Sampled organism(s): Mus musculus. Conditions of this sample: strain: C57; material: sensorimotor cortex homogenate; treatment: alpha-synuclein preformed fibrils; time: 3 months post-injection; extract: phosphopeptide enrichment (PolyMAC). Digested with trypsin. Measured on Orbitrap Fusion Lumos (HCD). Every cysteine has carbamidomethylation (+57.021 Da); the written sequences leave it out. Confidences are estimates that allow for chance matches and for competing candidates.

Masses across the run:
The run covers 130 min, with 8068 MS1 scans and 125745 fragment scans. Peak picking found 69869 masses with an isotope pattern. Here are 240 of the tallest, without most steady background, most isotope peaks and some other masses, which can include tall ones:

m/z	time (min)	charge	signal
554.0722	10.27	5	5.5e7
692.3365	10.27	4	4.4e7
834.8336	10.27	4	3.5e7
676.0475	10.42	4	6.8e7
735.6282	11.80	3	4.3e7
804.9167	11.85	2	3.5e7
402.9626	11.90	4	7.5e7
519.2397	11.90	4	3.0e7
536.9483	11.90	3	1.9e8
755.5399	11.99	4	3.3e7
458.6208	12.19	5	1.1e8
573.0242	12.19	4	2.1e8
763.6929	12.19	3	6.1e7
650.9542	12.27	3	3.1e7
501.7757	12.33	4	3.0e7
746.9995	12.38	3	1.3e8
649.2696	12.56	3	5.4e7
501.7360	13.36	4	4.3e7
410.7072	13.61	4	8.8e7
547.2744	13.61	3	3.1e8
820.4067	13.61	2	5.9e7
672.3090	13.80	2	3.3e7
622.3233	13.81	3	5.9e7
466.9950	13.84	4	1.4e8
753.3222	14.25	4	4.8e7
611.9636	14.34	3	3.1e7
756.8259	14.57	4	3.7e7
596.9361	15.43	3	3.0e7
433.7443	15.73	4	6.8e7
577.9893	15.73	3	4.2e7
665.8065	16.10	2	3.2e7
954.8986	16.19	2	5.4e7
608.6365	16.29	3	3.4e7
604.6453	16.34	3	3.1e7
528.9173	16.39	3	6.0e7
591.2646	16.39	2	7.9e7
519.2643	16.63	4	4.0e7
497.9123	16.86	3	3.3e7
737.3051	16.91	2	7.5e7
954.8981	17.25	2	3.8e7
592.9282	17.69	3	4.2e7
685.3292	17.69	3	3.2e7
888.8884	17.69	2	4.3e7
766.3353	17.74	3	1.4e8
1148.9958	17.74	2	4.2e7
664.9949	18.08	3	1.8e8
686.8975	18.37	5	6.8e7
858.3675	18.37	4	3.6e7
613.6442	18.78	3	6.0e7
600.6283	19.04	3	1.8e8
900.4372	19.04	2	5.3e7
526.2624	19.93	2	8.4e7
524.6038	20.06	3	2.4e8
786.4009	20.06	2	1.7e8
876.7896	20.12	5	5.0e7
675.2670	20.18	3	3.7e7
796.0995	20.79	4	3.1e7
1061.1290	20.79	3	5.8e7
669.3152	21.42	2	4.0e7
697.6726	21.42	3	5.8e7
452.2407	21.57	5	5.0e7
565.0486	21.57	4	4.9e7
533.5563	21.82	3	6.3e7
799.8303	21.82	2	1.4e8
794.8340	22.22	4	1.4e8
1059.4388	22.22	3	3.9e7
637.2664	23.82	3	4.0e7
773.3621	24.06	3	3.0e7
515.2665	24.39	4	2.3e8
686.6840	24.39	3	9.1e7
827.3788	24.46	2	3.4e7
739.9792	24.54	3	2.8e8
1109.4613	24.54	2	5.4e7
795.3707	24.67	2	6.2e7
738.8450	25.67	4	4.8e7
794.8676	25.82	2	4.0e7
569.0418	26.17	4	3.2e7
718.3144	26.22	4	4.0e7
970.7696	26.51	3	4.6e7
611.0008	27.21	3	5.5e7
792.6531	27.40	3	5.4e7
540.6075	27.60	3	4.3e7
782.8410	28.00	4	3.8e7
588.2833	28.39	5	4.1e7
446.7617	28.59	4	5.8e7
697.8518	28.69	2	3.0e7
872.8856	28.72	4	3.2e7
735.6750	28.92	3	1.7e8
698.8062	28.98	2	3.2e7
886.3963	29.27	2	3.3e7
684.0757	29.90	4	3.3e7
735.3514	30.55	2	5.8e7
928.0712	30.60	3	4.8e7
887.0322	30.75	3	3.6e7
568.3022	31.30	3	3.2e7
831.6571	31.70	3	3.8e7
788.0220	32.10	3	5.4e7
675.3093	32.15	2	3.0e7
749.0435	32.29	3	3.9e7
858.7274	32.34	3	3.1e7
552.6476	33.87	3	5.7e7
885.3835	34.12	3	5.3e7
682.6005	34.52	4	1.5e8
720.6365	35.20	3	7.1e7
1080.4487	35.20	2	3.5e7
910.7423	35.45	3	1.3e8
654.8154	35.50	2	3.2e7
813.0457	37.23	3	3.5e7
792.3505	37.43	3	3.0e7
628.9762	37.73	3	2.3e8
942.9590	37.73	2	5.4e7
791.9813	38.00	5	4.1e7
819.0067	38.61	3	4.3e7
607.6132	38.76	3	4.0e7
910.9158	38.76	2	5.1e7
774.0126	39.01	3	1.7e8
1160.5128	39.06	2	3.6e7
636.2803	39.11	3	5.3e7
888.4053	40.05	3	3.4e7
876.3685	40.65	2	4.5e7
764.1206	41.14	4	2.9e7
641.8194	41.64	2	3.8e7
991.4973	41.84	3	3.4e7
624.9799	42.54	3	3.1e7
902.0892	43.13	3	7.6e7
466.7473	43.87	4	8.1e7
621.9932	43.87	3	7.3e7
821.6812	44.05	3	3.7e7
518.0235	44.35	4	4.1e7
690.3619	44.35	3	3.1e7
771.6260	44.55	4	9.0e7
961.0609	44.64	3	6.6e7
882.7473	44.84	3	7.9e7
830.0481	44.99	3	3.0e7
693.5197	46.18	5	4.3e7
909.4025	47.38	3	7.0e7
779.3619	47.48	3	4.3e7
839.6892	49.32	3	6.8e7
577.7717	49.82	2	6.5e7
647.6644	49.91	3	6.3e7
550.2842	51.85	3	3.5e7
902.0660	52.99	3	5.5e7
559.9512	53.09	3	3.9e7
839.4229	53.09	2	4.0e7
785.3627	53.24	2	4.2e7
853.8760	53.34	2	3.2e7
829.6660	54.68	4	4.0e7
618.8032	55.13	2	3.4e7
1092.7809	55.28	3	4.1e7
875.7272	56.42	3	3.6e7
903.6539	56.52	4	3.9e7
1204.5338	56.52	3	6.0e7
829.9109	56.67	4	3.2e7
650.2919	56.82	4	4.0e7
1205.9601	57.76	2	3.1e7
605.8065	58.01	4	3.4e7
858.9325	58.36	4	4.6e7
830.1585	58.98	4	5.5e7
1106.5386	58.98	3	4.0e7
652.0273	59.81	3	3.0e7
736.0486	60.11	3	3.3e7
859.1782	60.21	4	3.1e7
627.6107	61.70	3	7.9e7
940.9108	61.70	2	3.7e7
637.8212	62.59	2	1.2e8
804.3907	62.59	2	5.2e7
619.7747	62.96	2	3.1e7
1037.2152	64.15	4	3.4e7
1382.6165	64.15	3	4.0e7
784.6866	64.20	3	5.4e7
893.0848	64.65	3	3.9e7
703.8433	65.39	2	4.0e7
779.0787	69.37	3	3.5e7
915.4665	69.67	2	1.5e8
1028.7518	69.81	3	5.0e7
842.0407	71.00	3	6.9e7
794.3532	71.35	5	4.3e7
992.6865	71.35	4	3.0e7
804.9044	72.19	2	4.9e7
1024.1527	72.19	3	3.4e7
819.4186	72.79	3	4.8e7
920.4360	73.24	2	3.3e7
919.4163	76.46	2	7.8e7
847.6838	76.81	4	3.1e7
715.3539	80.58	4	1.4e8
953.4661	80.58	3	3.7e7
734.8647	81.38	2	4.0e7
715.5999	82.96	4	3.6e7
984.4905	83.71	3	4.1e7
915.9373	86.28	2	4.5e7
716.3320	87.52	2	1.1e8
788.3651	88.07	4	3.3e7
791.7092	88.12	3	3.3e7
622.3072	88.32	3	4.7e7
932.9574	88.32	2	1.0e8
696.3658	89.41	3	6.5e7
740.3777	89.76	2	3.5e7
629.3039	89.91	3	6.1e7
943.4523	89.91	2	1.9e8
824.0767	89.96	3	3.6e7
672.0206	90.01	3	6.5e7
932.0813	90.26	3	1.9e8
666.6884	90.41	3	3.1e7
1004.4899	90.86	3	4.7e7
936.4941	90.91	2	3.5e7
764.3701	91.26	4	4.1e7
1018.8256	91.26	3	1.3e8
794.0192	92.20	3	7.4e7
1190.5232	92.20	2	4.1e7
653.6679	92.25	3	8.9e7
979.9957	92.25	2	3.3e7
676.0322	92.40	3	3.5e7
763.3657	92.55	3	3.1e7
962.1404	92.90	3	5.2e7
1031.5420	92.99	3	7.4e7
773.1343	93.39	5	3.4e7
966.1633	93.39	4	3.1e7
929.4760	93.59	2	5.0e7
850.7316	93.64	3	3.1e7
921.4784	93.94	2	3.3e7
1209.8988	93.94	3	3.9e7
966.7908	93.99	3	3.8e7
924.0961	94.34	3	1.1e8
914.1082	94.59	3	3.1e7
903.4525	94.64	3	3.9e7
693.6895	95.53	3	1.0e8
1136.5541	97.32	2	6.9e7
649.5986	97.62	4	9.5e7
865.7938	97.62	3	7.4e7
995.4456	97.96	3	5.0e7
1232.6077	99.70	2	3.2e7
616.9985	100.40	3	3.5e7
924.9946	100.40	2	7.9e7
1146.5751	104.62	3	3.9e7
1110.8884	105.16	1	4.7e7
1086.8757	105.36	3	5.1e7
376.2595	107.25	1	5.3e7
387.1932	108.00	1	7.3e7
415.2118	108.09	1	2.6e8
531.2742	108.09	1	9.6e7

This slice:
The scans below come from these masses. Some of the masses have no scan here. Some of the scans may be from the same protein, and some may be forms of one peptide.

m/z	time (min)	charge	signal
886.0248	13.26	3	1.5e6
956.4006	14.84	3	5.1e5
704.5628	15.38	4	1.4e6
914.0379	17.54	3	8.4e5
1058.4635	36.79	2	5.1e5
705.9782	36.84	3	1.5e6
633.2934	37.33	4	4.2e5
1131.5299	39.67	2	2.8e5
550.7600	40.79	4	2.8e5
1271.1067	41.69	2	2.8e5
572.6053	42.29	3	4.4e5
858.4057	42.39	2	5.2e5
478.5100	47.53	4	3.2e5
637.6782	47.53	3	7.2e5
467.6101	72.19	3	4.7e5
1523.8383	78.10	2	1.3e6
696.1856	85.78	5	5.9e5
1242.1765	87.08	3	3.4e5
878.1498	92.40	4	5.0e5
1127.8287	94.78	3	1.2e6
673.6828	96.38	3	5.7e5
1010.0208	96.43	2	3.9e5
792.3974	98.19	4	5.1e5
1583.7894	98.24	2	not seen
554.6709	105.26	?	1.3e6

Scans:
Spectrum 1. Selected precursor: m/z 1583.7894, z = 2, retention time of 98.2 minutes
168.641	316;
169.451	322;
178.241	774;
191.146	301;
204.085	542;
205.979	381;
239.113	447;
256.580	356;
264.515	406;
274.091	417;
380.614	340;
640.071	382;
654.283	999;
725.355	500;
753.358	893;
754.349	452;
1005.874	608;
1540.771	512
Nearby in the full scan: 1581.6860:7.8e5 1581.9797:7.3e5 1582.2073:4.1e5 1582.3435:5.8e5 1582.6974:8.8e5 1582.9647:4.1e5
Peak assignments: {"b2 +TH": 239.113, "b6": 654.283, "b7 +V": 753.358, "a7": 725.355}
Assignment: THTQDAVPLTLGQEFSGYVQQVQYAMVR (confidence 60%)
Source protein: Fumarate hydratase, mitochondrial (Fh, P97807), if the peptide is right

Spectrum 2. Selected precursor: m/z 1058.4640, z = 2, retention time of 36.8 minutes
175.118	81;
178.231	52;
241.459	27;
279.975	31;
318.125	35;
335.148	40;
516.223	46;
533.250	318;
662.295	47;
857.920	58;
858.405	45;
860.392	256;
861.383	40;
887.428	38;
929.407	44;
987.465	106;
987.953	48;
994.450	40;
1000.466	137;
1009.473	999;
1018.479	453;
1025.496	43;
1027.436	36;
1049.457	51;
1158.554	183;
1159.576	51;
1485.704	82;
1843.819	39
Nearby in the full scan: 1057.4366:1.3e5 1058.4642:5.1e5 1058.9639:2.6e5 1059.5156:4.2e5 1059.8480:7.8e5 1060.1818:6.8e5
Peak assignments: {"y1 +R": 175.118, "y2 +C": 335.148, "y4 +PT": 533.250, "y5 +E": 662.295, "y7 +PT": 860.392, "y2-NH3": 318.125, "y4-NH3": 516.223, "y8-H3PO4": 929.407, "y16-H3PO4^2+": 857.920, "b12-H3PO4": 1158.554, "b15-H3PO4": 1485.704, "b18-H3PO4": 1843.819, "prec-H3PO4^2+": 1009.473, "prec-H2O^2+": 1049.457}
Assignment: SSETFGPAGVRS[+79.9663]PTEPTCR (confidence 90%)
Source protein: Bridge-like lipid transfer protein family member 1 (Bltp1, A2AAE1)

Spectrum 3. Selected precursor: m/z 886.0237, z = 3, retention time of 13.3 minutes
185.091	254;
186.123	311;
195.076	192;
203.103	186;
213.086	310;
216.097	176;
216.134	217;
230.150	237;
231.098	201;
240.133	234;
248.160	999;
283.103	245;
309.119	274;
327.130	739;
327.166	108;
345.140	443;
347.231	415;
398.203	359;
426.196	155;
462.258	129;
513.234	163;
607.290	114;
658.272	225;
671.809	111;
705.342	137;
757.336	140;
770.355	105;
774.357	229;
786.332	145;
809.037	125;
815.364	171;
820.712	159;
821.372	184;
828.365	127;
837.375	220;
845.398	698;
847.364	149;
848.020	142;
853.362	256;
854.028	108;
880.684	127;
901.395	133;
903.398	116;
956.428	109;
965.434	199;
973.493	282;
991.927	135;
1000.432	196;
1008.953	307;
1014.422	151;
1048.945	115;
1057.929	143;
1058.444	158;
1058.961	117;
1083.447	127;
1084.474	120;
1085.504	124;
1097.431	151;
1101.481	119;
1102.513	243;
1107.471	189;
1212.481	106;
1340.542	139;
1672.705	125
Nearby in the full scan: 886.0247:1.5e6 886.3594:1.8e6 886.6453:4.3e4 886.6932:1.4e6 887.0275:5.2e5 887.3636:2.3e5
Peak assignments: {"y2 +TK": 248.160, "y3 +V": 347.231, "y4 +D": 462.258, "y6 +NE": 705.342, "b2 +ET": 231.098, "b3 +N": 345.140, "b8": 903.398, "y2-H2O": 230.150, "y7-H3PO4": 774.357, "y8-H3PO4": 845.398, "y9-H3PO4": 973.493, "y17-H3PO4^2+": 1014.422, "y19-H3PO4^2+": 1107.471, "b2-H2O": 213.086, "b3-H2O": 327.130, "b4-H2O": 426.196, "b5-H2O": 513.234, "a2": 203.103, "prec-H3PO4^3+": 853.362, "internal TN": 216.097, "internal SK": 216.134}
Assignment: ETNVSKEDT[+79.9663]DQEEKAS[+79.9663]NEDVTK (confidence 95%)
Source protein: PC4 and SFRS1-interacting protein (Psip1, Q99JF8)

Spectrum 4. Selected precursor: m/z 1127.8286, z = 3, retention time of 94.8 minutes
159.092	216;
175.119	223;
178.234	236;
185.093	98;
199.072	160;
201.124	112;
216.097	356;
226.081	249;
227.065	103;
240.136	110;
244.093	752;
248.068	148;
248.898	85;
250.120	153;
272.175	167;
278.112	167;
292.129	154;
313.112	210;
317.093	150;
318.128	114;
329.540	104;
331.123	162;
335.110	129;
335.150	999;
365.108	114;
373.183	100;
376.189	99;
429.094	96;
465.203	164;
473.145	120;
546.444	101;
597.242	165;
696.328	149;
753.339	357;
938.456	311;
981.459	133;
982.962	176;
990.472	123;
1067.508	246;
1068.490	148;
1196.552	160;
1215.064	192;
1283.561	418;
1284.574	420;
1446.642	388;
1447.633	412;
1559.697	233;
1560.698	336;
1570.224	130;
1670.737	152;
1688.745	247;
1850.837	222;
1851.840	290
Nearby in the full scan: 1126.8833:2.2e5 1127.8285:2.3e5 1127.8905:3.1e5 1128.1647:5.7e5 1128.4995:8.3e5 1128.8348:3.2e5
Peak assignments: {"y1 +R": 175.119, "y2 +C": 335.150, "y4 +FD": 597.242, "y6 +GV": 753.339, "y8 +GK": 938.456, "y9 +E": 1067.508, "y10 +E": 1196.552, "y11 +S": 1283.561, "y12 +Y": 1446.642, "y13 +L": 1559.697, "y15 +YQ": 1850.837, "b2 +NE": 244.093, "b3 +S": 331.123, "y2-NH3": 318.128, "y14-NH3": 1670.737, "y26-H2O^2+": 1560.698, "b2-H2O": 226.081, "b2-NH3": 227.065, "b3-H2O": 313.112, "b4-H2O": 473.145, "a2": 216.097, "internal SC": 248.068, "internal NY-CO": 250.120, "internal NY": 278.112, "internal YQ": 292.129, "internal DFI": 376.189, "y11 M+1": 1284.574, "y15 M+1": 1851.840}
Assignment: NESCSVNYTTDFIYQLYSEEGKGVFDCR (confidence 90%)
Source protein: ATP-dependent 6-phosphofructokinase, platelet type (Pfkp, Q9WUA3)

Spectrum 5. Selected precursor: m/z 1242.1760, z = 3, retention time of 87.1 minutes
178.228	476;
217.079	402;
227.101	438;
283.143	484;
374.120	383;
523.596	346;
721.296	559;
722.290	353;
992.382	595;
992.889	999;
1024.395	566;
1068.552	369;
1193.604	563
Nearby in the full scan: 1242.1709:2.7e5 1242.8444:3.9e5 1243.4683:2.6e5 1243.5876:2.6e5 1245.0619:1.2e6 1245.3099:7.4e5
Peak assignments: {"y6": 721.296, "y9 +GMD": 1024.395, "y17^2+": 992.382, "a2": 283.143, "internal DEE": 374.120, "y17^2+ M+1": 992.889}
Assignment: YFDEEFTAQTITIT[+79.9663]PPEKYDDDGMDGMDNER picked at isotope +1 (confidence 25%); or Y[+79.9663]FDEEFTAQTITITPPEKYDDDGMDGMDNER picked at isotope +1 (confidence 10%); or YFDEEFTAQTIT[+79.9663]ITPPEKYDDDGMDGMDNER picked at isotope +1 (confidence 5%); or YFDEEFTAQT[+79.9663]ITITPPEKYDDDGMDGMDNER picked at isotope +1 (confidence 5%)
Source protein: RAC-gamma serine/threonine-protein kinase (Akt3, Q9WUA6), if the peptide is right

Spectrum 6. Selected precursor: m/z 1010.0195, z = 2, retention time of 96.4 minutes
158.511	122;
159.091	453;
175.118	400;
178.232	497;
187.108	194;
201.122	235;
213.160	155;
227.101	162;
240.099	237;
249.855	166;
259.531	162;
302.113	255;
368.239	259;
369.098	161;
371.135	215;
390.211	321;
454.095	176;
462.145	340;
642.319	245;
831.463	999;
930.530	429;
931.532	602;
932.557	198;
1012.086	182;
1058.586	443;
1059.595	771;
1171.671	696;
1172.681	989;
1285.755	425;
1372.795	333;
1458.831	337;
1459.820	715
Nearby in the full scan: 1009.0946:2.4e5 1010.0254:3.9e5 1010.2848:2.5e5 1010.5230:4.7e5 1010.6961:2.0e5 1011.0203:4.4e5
Peak assignments: {"y1 +R": 175.118, "y4 +GSA": 390.211, "y9": 831.463, "y10 +V": 930.530, "y11 +Q": 1058.586, "y12 +L": 1171.671, "y15 +SSI": 1458.831, "b2 +WD": 302.113, "b3 +C": 462.145, "imm W": 159.091, "y12 M+1": 1172.681}
Assignment: WDCVSSILQVGGTIIGSAR (confidence 99%)
Source protein: ATP-dependent 6-phosphofructokinase, platelet type (Pfkp, Q9WUA3)

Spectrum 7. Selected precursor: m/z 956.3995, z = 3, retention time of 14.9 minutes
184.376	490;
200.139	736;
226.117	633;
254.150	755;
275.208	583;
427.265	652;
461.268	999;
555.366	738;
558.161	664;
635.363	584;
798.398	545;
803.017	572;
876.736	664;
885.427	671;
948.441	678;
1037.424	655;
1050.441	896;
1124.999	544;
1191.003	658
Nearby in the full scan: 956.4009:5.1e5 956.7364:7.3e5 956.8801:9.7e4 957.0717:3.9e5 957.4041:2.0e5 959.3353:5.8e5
Peak assignments: {"y2 +KK": 275.208, "y4 +GE": 461.268, "y8": 948.441, "b4": 427.265, "b5 +K": 555.366, "b2-NH3": 226.117, "internal PGV": 254.150}
Assignment: KNLAKPGVTSTS[+79.9663]DS[+79.9663]EDEDDQEGEKK (confidence 10%); or KNLAKPGVTS[+79.9663]TSDS[+79.9663]EDEDDQEGEKK (confidence 10%); or KNLAKPGVTS[+79.9663]TS[+79.9663]DSEDEDDQEGEKK (confidence 10%); or KNLAKPGVT[+79.9663]STSDS[+79.9663]EDEDDQEGEKK (confidence 5%)
Source protein: PC4 and SFRS1-interacting protein (Psip1, Q99JF8), if the peptide is right

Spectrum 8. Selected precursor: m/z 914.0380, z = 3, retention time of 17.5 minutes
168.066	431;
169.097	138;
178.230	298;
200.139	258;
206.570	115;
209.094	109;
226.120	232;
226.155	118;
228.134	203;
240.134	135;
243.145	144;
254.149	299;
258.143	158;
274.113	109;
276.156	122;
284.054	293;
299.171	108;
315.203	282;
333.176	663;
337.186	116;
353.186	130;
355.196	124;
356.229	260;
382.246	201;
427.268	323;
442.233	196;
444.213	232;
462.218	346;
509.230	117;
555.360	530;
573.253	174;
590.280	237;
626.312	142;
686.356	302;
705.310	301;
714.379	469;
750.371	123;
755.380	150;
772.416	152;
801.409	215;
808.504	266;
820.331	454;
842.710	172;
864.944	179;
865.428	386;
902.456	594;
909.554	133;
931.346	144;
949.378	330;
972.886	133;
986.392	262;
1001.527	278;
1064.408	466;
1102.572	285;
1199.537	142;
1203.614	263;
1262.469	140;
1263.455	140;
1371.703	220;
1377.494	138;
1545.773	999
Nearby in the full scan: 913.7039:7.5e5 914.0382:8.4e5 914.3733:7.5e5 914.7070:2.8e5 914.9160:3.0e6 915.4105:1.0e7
Peak assignments: {"y2 +EK": 276.156, "y3 +G": 333.176, "y4 +E": 462.218, "y5 +Q": 590.280, "y6 +D": 705.310, "y7 +D": 820.331, "y8 +E": 949.378, "y9 +D": 1064.408, "b2 +KN": 243.145, "b3 +L": 356.229, "b4 +A": 427.268, "b5 +K": 555.360, "b8 +PGV": 808.504, "b9 +T": 909.554, "y2-H2O": 258.143, "y4-H2O": 444.213, "y5-NH3": 573.253, "y11-H3PO4": 1262.469, "y12-H3PO4": 1377.494, "b2-NH3": 226.120, "internal PGV": 254.149, "internal NLA": 299.171, "internal PGVT": 355.196, "internal KPGV": 382.246}
Assignment: KNLAKPGVTS[+79.9663]TSDS[+79.9663]EDEDDQEGEK picked at isotope +1 (confidence 35%); or KNLAKPGVTSTS[+79.9663]DS[+79.9663]EDEDDQEGEK picked at isotope +1 (confidence 35%); or KNLAKPGVTST[+79.9663]SDS[+79.9663]EDEDDQEGEK picked at isotope +1 (confidence 15%); or KNLAKPGVTS[+79.9663]TS[+79.9663]DSEDEDDQEGEK picked at isotope +1 (confidence 5%)
Source protein: PC4 and SFRS1-interacting protein (Psip1, Q99JF8)

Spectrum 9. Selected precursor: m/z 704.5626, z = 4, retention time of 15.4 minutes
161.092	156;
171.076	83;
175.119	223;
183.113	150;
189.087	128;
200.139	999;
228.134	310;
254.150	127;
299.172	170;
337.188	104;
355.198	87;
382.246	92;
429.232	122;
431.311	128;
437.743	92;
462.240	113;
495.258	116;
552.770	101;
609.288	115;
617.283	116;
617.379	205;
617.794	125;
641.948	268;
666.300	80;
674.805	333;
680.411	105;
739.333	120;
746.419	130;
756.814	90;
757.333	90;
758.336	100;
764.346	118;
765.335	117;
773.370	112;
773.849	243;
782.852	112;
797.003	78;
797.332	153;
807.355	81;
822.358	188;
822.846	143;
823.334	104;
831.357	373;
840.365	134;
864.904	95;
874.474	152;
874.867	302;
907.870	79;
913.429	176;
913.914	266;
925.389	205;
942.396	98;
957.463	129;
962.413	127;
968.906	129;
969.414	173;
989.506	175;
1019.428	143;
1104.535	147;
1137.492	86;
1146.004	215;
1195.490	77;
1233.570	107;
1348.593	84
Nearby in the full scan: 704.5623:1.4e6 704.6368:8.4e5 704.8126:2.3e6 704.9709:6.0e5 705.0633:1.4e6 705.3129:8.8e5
Peak assignments: {"y1 +R": 175.119, "y3 +KK": 431.311, "y5 +GE": 617.379, "y6 +E": 746.419, "y7 +Q": 874.474, "y7^2+": 437.743, "y8 +D": 989.506, "y8^2+": 495.258, "y9 +D": 1104.535, "y9^2+": 552.770, "y10 +E": 1233.570, "y10^2+": 617.283, "y11 +D": 1348.593, "y11^2+": 674.805, "y12^2+ +E": 739.333, "y13^2+ +S": 782.852, "y14^2+ +D": 840.365, "y21^3+": 797.003, "b2 +NL": 228.134, "b3 +A": 299.172, "b7": 680.411, "y7-NH3^2+": 429.232, "y11-NH3^2+": 666.300, "y13-H2O^2+": 773.849, "y14-H2O^2+": 831.357, "y15-H3PO4^2+": 874.867, "y16-H3PO4^2+": 925.389, "y17-H3PO4^2+": 968.906, "y18-H3PO4^2+": 1019.428, "y21-H3PO4^2+": 1146.004, "b5-NH3^2+": 254.150, "b16-H3PO4^2+": 807.355, "a2": 200.139, "internal TS-CO": 161.092, "internal TS-H2O": 171.076, "internal TS": 189.087, "internal PGVT": 355.198, "internal KPGV": 382.246, "y21^3+ M+1": 797.332, "y17-H3PO4^2+ M+1": 969.414}
Assignment: NLAKPGVTSTS[+79.9663]DSEDEDDQEGEKKR (confidence 65%); or NLAKPGVTSTSDS[+79.9663]EDEDDQEGEKKR (confidence 30%)
Source protein: PC4 and SFRS1-interacting protein (Psip1, Q99JF8)

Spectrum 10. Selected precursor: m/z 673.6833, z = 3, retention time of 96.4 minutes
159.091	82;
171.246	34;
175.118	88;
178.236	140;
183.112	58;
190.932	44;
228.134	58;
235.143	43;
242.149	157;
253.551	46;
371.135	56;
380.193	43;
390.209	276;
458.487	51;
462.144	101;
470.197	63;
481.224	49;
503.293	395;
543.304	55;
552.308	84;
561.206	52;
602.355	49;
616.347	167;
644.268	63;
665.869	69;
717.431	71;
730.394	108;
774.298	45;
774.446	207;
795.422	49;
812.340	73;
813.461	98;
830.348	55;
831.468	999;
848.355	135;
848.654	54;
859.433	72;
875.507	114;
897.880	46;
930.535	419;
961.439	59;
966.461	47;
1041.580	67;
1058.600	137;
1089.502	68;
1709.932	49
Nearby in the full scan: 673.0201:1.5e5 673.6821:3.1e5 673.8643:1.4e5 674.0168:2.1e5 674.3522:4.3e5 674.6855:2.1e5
The same neutral mass as scan 6, in a different charge state and at about the same time. The peaks in common include scan 6's b3, y1, y4, y9, y10 and y11.
Peak assignments: {"y1 +R": 175.118, "y4 +GSA": 390.209, "y5 +I": 503.293, "y7 +TI": 717.431, "y8 +G": 774.446, "y9 +G": 831.468, "y10 +V": 930.535, "y11 +Q": 1058.600, "b3 +WDC": 462.144, "b4 +V": 561.206, "b7 +SSI": 848.355, "b8 +L": 961.439, "b9 +Q": 1089.502, "y9-H2O": 813.461, "b7-H2O": 830.348, "internal QV": 228.134, "internal LQ": 242.149, "imm W": 159.091}
Assignment: WDCVSSILQVGGTIIGSAR (confidence 99%)
Source protein: ATP-dependent 6-phosphofructokinase, platelet type (Pfkp, Q9WUA3)

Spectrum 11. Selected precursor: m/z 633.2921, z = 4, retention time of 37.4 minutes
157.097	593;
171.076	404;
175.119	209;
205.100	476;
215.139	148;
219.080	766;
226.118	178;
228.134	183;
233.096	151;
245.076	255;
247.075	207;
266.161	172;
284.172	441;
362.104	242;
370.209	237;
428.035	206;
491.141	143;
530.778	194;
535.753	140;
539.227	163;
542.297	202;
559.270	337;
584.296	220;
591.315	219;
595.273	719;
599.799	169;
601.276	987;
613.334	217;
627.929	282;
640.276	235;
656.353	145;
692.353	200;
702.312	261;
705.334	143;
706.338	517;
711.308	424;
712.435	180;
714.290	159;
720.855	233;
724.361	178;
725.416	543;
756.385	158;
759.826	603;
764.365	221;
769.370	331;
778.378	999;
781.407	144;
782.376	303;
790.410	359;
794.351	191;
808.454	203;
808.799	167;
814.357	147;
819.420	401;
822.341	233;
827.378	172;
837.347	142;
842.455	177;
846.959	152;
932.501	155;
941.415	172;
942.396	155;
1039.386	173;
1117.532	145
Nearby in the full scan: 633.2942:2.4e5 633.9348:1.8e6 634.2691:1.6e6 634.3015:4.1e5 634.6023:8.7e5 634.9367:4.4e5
Peak assignments: {"y1 +R": 175.119, "y5": 591.315, "y6 +D": 706.338, "y7 +L": 819.420, "y8 +L": 932.501, "y9^2+ +Q": 530.778, "b2 +TM": 233.096, "a2": 205.100}
Assignment: TMTNNLEKNS[+79.9663]QEQLLDAAHHR (confidence 65%); or TMT[+79.9663]NNLEKNSQEQLLDAAHHR (confidence 20%)
Source protein: Bridge-like lipid transfer protein family member 1 (Bltp1, A2AAE1)

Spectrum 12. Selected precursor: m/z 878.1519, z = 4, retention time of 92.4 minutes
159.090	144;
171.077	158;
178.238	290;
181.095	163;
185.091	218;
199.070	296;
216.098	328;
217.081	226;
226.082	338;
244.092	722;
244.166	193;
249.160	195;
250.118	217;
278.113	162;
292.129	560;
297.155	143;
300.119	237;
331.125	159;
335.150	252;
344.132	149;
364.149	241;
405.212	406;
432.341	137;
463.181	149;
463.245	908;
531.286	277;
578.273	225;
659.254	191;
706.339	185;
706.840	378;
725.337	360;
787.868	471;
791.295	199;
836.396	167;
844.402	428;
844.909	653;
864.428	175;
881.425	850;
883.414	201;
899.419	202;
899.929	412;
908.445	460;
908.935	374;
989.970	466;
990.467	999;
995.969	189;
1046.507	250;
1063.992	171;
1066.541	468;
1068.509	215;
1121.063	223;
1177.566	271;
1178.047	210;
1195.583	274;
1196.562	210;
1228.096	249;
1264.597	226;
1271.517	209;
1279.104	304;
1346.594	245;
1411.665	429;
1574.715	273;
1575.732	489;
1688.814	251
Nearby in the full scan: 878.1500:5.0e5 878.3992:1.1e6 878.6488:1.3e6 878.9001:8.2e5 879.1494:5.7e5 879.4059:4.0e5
Relative to scan 4, the neutral mass is about 128.11 Da heavier. Shared peaks include that scan's b2 and b3. Shifted by that mass: scan 4's y11 to 1411.665 (y12 here).
Peak assignments: {"y3 +CRK": 463.245, "y4 +D": 578.273, "y5 +F": 725.337, "y7 +GV": 881.425, "y9 +GK": 1066.541, "y10 +E": 1195.583, "y12 +SE": 1411.665, "y12^2+": 706.339, "y13 +Y": 1574.715, "y13^2+": 787.868, "y14^2+ +L": 844.402, "y15^2+ +Q": 908.445, "y16^2+ +Y": 989.970, "y17^2+ +I": 1046.507, "y19^2+ +DF": 1177.566, "y20^2+ +T": 1228.096, "b2 +NE": 244.092, "b3 +S": 331.125, "b7": 791.295, "y15-H2O^2+": 899.419, "y15-NH3^2+": 899.929, "b2-H2O": 226.082, "b6-H2O": 659.254, "a2": 216.098, "internal ES-H2O": 199.070, "internal ES": 217.081, "internal NY-CO": 250.118, "internal NY": 278.113, "internal YQ": 292.129, "internal TDF": 364.149, "internal IYQ": 405.212, "y14^2+ M+1": 844.909, "y16^2+ M+1": 990.467}
Assignment: NESCSVNYTTDFIYQLYSEEGKGVFDCRK (confidence 90%)
Source protein: ATP-dependent 6-phosphofructokinase, platelet type (Pfkp, Q9WUA3)

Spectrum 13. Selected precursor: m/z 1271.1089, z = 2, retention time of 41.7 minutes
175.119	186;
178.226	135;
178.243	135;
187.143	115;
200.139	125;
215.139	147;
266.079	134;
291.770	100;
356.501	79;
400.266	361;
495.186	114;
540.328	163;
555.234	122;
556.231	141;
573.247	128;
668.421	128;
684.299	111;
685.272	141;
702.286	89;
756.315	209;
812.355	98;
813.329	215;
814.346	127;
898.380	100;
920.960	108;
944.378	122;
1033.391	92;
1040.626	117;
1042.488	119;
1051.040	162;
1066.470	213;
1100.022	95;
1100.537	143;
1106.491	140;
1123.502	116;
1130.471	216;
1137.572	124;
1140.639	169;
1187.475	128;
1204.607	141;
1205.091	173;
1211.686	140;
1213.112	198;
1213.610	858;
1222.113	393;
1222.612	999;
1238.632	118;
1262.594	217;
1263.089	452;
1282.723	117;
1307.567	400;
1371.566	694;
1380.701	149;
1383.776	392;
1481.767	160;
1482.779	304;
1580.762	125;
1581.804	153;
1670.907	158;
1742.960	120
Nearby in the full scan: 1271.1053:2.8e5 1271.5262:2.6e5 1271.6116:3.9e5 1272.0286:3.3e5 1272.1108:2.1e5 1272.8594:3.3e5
Peak assignments: {"y1 +R": 175.119, "y3 +PK": 400.266, "y10": 1137.572, "y11 +T": 1238.632, "y13 +AA": 1380.701, "y14 +T": 1481.767, "y21^2+": 1100.022, "b5": 573.247, "b6 +E": 702.286, "y5-H3PO4": 540.328, "y6-H3PO4": 668.421, "y11-H3PO4": 1140.639, "y12-H3PO4": 1211.686, "y13-H3PO4": 1282.723, "y14-H3PO4": 1383.776, "y17-H3PO4": 1670.907, "y21-H3PO4^2+": 1051.040, "b5-H2O": 555.234, "b5-NH3": 556.231, "b6-NH3": 685.272, "b7-NH3": 756.315, "b8-H2O": 812.355, "b8-NH3": 813.329, "b9-NH3": 944.378, "a2": 200.139, "prec-H3PO4^2+": 1222.113, "prec-NH3^2+": 1262.594, "prec-H3PO4^2+ M+1": 1222.612, "prec-NH3^2+ M+1": 1263.089}
Assignment: QVDTEEAGMVTAATASNVKAS[+79.9663]PKR (confidence 99%)
Source protein: PC4 and SFRS1-interacting protein (Psip1, Q99JF8)

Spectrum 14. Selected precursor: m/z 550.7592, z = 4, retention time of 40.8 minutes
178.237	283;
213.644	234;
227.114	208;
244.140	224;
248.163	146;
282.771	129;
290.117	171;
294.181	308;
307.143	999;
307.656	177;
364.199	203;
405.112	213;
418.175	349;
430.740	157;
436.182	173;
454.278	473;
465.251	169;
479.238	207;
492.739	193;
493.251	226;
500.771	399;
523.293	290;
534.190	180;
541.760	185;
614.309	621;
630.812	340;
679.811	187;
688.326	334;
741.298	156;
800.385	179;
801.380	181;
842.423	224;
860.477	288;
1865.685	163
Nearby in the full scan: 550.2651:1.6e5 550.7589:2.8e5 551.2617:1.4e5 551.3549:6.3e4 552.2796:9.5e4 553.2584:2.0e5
Peak assignments: {"y2 +TK": 248.163, "y7": 860.477, "y7^2+": 430.740, "y11^2+": 679.811, "b2 +SR": 244.140, "b4 +PL": 454.278, "b5 +C": 614.309, "b5^2+": 307.656, "b6^2+ +L": 364.199, "b7 +D": 842.423, "y8-H3PO4^2+": 465.251, "y9-H3PO4^2+": 500.771, "y11-H3PO4^2+": 630.812, "y12-H3PO4^2+": 688.326, "b2-NH3": 227.114}
Assignment: SRPLCLDMEAS[+79.9663]PHHLQTK (confidence 99%)
Source protein: Rap guanine nucleotide exchange factor-like 1 (Rapgefl1, Q68EF8)

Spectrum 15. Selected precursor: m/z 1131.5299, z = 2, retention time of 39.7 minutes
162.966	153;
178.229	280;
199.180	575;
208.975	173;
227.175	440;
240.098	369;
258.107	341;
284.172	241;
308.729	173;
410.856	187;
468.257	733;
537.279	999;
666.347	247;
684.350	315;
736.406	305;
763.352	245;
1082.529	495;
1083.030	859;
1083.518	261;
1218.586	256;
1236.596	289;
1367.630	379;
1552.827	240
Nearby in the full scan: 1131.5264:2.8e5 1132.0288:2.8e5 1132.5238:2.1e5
Peak assignments: {"y2 +HK": 284.172, "y4 +PS": 468.257, "y6 +KS[+79.9663]": 763.352, "b2 +LL": 227.175, "y5-H3PO4": 537.279, "y7-H3PO4": 736.406, "y11-H3PO4": 1236.596, "y12-H3PO4": 1367.630, "b6-H2O": 666.347, "a2": 199.180, "internal EQ-H2O": 240.098, "internal EQ": 258.107}
Assignment: LLEQEALMEQQDAKS[+79.9663]PSHK (confidence 95%)
Source protein: Formin-like protein 2 (Fmnl2, A2APV2)

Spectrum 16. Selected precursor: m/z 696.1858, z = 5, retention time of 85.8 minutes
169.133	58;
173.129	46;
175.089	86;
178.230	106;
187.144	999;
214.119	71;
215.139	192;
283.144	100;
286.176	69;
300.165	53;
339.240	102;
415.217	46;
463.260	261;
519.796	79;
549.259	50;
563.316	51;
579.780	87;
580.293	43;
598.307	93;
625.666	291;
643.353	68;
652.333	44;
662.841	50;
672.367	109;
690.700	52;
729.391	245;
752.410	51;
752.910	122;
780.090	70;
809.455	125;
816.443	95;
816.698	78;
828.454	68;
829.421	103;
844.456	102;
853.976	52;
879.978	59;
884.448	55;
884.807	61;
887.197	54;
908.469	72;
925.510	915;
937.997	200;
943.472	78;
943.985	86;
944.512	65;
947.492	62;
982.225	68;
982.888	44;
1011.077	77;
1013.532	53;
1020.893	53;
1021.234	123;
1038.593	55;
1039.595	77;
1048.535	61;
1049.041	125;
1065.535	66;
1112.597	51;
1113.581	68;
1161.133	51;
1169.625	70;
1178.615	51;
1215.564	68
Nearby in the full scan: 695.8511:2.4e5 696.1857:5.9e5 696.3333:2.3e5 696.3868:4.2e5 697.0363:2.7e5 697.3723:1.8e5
Peak assignments: nothing assigned
Assignment: unassigned

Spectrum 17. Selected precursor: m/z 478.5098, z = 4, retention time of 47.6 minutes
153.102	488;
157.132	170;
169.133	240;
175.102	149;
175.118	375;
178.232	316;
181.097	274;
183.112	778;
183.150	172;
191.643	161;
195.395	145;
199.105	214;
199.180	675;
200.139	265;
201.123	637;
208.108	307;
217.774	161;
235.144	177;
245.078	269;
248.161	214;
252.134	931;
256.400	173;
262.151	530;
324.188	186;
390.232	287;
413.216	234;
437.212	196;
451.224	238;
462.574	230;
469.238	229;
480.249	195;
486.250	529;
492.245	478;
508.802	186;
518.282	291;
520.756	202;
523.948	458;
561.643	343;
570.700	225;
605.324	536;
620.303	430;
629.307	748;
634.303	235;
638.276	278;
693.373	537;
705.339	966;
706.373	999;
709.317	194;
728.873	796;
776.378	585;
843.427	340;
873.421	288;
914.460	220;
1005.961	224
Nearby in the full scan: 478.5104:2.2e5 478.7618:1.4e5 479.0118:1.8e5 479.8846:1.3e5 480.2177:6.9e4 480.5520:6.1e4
Peak assignments: {"y1 +R": 175.118, "y2 +S": 262.151, "y4 +TE": 492.245, "y5 +L": 605.324, "y6 +T": 706.373, "y7 +H": 843.427, "y8 +A": 914.460, "y11^2+ +DEV": 629.307, "y12^3+ +K": 462.574, "y13^2+ +A": 728.873, "y13^3+": 486.250, "y14^3+ +I": 523.948, "y15^3+ +I": 561.643, "y7-H2O^2+": 413.216, "y11-H2O^2+": 620.303, "b3-H2O": 324.188, "a2": 201.123, "internal AK": 200.139, "internal DE": 245.078, "internal EVAH": 437.212}
Assignment: EVIIAKDEVAHTLTESR (confidence 99%)
Source protein: RAC-gamma serine/threonine-protein kinase (Akt3, Q9WUA6)

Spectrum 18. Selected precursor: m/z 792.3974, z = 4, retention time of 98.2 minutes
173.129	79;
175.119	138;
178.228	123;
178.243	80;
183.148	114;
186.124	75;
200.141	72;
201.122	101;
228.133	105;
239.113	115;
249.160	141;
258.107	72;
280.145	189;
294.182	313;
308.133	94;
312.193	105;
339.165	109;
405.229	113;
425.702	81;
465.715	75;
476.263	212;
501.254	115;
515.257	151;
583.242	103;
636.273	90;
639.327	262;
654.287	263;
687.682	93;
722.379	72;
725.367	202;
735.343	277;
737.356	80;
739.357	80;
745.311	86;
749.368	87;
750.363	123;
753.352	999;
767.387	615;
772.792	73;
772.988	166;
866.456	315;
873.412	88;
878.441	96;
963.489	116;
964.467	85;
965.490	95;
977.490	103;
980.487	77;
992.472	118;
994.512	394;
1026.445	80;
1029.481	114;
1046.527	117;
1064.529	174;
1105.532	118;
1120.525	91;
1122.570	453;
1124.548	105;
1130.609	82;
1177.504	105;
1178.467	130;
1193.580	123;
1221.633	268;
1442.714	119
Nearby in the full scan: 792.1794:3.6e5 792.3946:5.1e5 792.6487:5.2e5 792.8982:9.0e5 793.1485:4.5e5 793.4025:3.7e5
Peak assignments: {"y1 +R": 175.119, "y3 +MV": 405.229, "y4 +A": 476.263, "y5 +Y": 639.327, "y6 +Q": 767.387, "y7 +V": 866.456, "y8 +Q": 994.512, "y9 +Q": 1122.570, "y10 +V": 1221.633, "b2 +TH": 239.113, "b5 +TQD": 583.242, "b6 +A": 654.287, "b7 +V": 753.352, "b8^2+ +P": 425.702, "b9 +L": 963.489, "b10 +T": 1064.529, "y6-NH3": 750.363, "y8-NH3": 977.490, "y9-NH3": 1105.532, "b6-H2O": 636.273, "b7-H2O": 735.343, "b10-H2O": 1046.527, "b18-H2O^2+": 964.467, "internal VQ-CO": 200.141, "internal VQ": 228.133, "internal QE": 258.107, "internal PLT-H2O": 294.182, "internal PLT": 312.193}
Assignment: THTQDAVPLTLGQEFSGYVQQVQYAMVR (confidence 99%)
Source protein: Fumarate hydratase, mitochondrial (Fh, P97807)

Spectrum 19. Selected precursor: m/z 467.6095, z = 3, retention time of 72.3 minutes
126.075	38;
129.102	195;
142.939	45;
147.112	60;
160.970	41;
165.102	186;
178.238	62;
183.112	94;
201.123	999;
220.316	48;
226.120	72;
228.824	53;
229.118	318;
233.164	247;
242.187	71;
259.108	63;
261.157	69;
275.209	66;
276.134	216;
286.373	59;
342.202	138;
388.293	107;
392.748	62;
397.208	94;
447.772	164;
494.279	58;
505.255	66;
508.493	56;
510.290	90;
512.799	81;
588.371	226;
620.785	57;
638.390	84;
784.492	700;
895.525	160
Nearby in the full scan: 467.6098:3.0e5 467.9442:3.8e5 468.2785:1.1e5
Peak assignments: {"y1 +K": 147.112, "y2 +K": 275.209, "y3 +L": 388.293, "y5 +AE": 588.371, "y7 +PV": 784.492, "y7^2+": 392.748, "b2 +DL": 229.118, "b3 +L": 342.202, "y1-H2O": 129.102, "y8-NH3": 895.525, "y8-H2O^2+": 447.772, "a2": 201.123, "internal QP": 226.120, "internal LF-CO": 233.164, "internal LK": 242.187, "internal LF": 261.157, "internal FQ": 276.134, "internal PVAE": 397.208, "internal PVAEL": 510.290, "internal PVAELK": 638.390}
Assignment: DLLFQPVAELKK (confidence 99%)
Source protein: ATP-dependent 6-phosphofructokinase, platelet type (Pfkp, Q9WUA3)

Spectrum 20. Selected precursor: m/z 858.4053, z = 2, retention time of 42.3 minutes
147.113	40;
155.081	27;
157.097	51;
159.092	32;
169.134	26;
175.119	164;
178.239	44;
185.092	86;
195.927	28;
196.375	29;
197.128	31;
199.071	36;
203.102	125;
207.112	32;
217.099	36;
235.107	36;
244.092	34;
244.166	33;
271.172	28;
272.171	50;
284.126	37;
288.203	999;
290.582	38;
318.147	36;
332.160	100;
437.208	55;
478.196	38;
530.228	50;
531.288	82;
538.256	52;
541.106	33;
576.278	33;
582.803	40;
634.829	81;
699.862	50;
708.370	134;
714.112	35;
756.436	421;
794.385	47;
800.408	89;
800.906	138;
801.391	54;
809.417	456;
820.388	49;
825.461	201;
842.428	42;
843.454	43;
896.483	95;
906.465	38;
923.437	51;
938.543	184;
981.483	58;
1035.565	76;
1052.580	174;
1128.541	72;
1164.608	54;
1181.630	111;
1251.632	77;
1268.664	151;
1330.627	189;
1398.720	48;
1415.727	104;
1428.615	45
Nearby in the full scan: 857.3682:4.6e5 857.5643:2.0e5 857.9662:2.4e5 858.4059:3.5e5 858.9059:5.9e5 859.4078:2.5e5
Peak assignments: {"y1 +R": 175.119, "y2 +I": 288.203, "y4 +QD": 531.288, "y6 +PK": 756.436, "y7 +S[+79.9663]": 923.437, "b2 +TT": 203.102, "b4 +FS": 437.208, "b12": 1428.615, "y2-NH3": 271.172, "y7-H3PO4": 825.461, "y8-H3PO4": 938.543, "y9-H3PO4": 1052.580, "y10-H3PO4": 1181.630, "y11-H3PO4": 1268.664, "y11-H3PO4^2+": 634.829, "y12-H3PO4": 1415.727, "y12-H3PO4^2+": 708.370, "b2-H2O": 185.092, "b3-H2O": 332.160, "b12-H3PO4": 1330.627, "prec-H3PO4^2+": 809.417, "internal FS-CO": 207.112, "internal FS-H2O": 217.099, "internal FS": 235.107, "internal EN": 244.092, "internal FSEN": 478.196}
Assignment: TTFSENLS[+79.9663]PKQDIR (confidence 99%)
Source protein: Bridge-like lipid transfer protein family member 1 (Bltp1, A2AAE1)

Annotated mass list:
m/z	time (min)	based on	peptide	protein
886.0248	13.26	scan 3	ETNVSKEDT[+79.9663]DQEEKAS[+79.9663]NEDVTK	Psip1
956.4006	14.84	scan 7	KNLAKPGVTSTS[+79.9663]DS[+79.9663]EDEDDQEGEKK (only a guess)	Psip1, if the peptide is right
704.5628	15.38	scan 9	NLAKPGVTSTS[+79.9663]DSEDEDDQEGEKKR (site uncertain)	Psip1
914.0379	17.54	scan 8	KNLAKPGVTS[+79.9663]TSDS[+79.9663]EDEDDQEGEK picked at isotope +1 (site uncertain)	Psip1
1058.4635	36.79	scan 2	SSETFGPAGVRS[+79.9663]PTEPTCR	Bltp1
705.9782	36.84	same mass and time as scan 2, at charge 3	SSETFGPAGVRS[+79.9663]PTEPTCR	Bltp1
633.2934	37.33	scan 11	TMTNNLEKNS[+79.9663]QEQLLDAAHHR (site uncertain)	Bltp1
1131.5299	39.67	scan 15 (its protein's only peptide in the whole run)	LLEQEALMEQQDAKS[+79.9663]PSHK	Fmnl2 (rests on one peptide)
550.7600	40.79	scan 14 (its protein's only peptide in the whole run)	SRPLCLDMEAS[+79.9663]PHHLQTK	Rapgefl1 (rests on one peptide)
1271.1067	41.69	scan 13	QVDTEEAGMVTAATASNVKAS[+79.9663]PKR	Psip1
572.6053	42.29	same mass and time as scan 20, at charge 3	TTFSENLS[+79.9663]PKQDIR	Bltp1
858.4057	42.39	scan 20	TTFSENLS[+79.9663]PKQDIR	Bltp1
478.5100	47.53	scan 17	EVIIAKDEVAHTLTESR	Akt3
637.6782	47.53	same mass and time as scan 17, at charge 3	EVIIAKDEVAHTLTESR	Akt3
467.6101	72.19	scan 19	DLLFQPVAELKK	Pfkp
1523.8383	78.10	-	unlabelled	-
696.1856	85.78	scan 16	unlabelled	-
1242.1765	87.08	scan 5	YFDEEFTAQTITIT[+79.9663]PPEKYDDDGMDGMDNER picked at isotope +1 (only a guess)	Akt3, if the peptide is right
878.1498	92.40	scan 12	NESCSVNYTTDFIYQLYSEEGKGVFDCRK	Pfkp
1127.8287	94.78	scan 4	NESCSVNYTTDFIYQLYSEEGKGVFDCR	Pfkp
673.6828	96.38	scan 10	WDCVSSILQVGGTIIGSAR	Pfkp
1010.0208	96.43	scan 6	WDCVSSILQVGGTIIGSAR	Pfkp
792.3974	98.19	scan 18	THTQDAVPLTLGQEFSGYVQQVQYAMVR	Fh
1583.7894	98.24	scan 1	THTQDAVPLTLGQEFSGYVQQVQYAMVR (uncertain)	Fh, if the peptide is right
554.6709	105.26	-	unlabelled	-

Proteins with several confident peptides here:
- Scans 2, 11 and 20: 3 peptides of Bridge-like lipid transfer protein family member 1 (Bltp1, A2AAE1). These scans cover residues 1674-1687, 2726-2744 and 4604-4624 of its 5005 residues.
- Scans 3, 8, 9 and 13: 4 peptides of PC4 and SFRS1-interacting protein (Psip1, Q99JF8). These scans cover residues 114-135, 156-179 and 261-286 of its 528 residues. Scan 7 may belong here too.
- Scans 4, 6, 10, 12 and 19: 4 peptides of ATP-dependent 6-phosphofructokinase, platelet type (Pfkp, Q9WUA3). These scans cover residues 78-96, 637-665 and 725-736 of its 784 residues.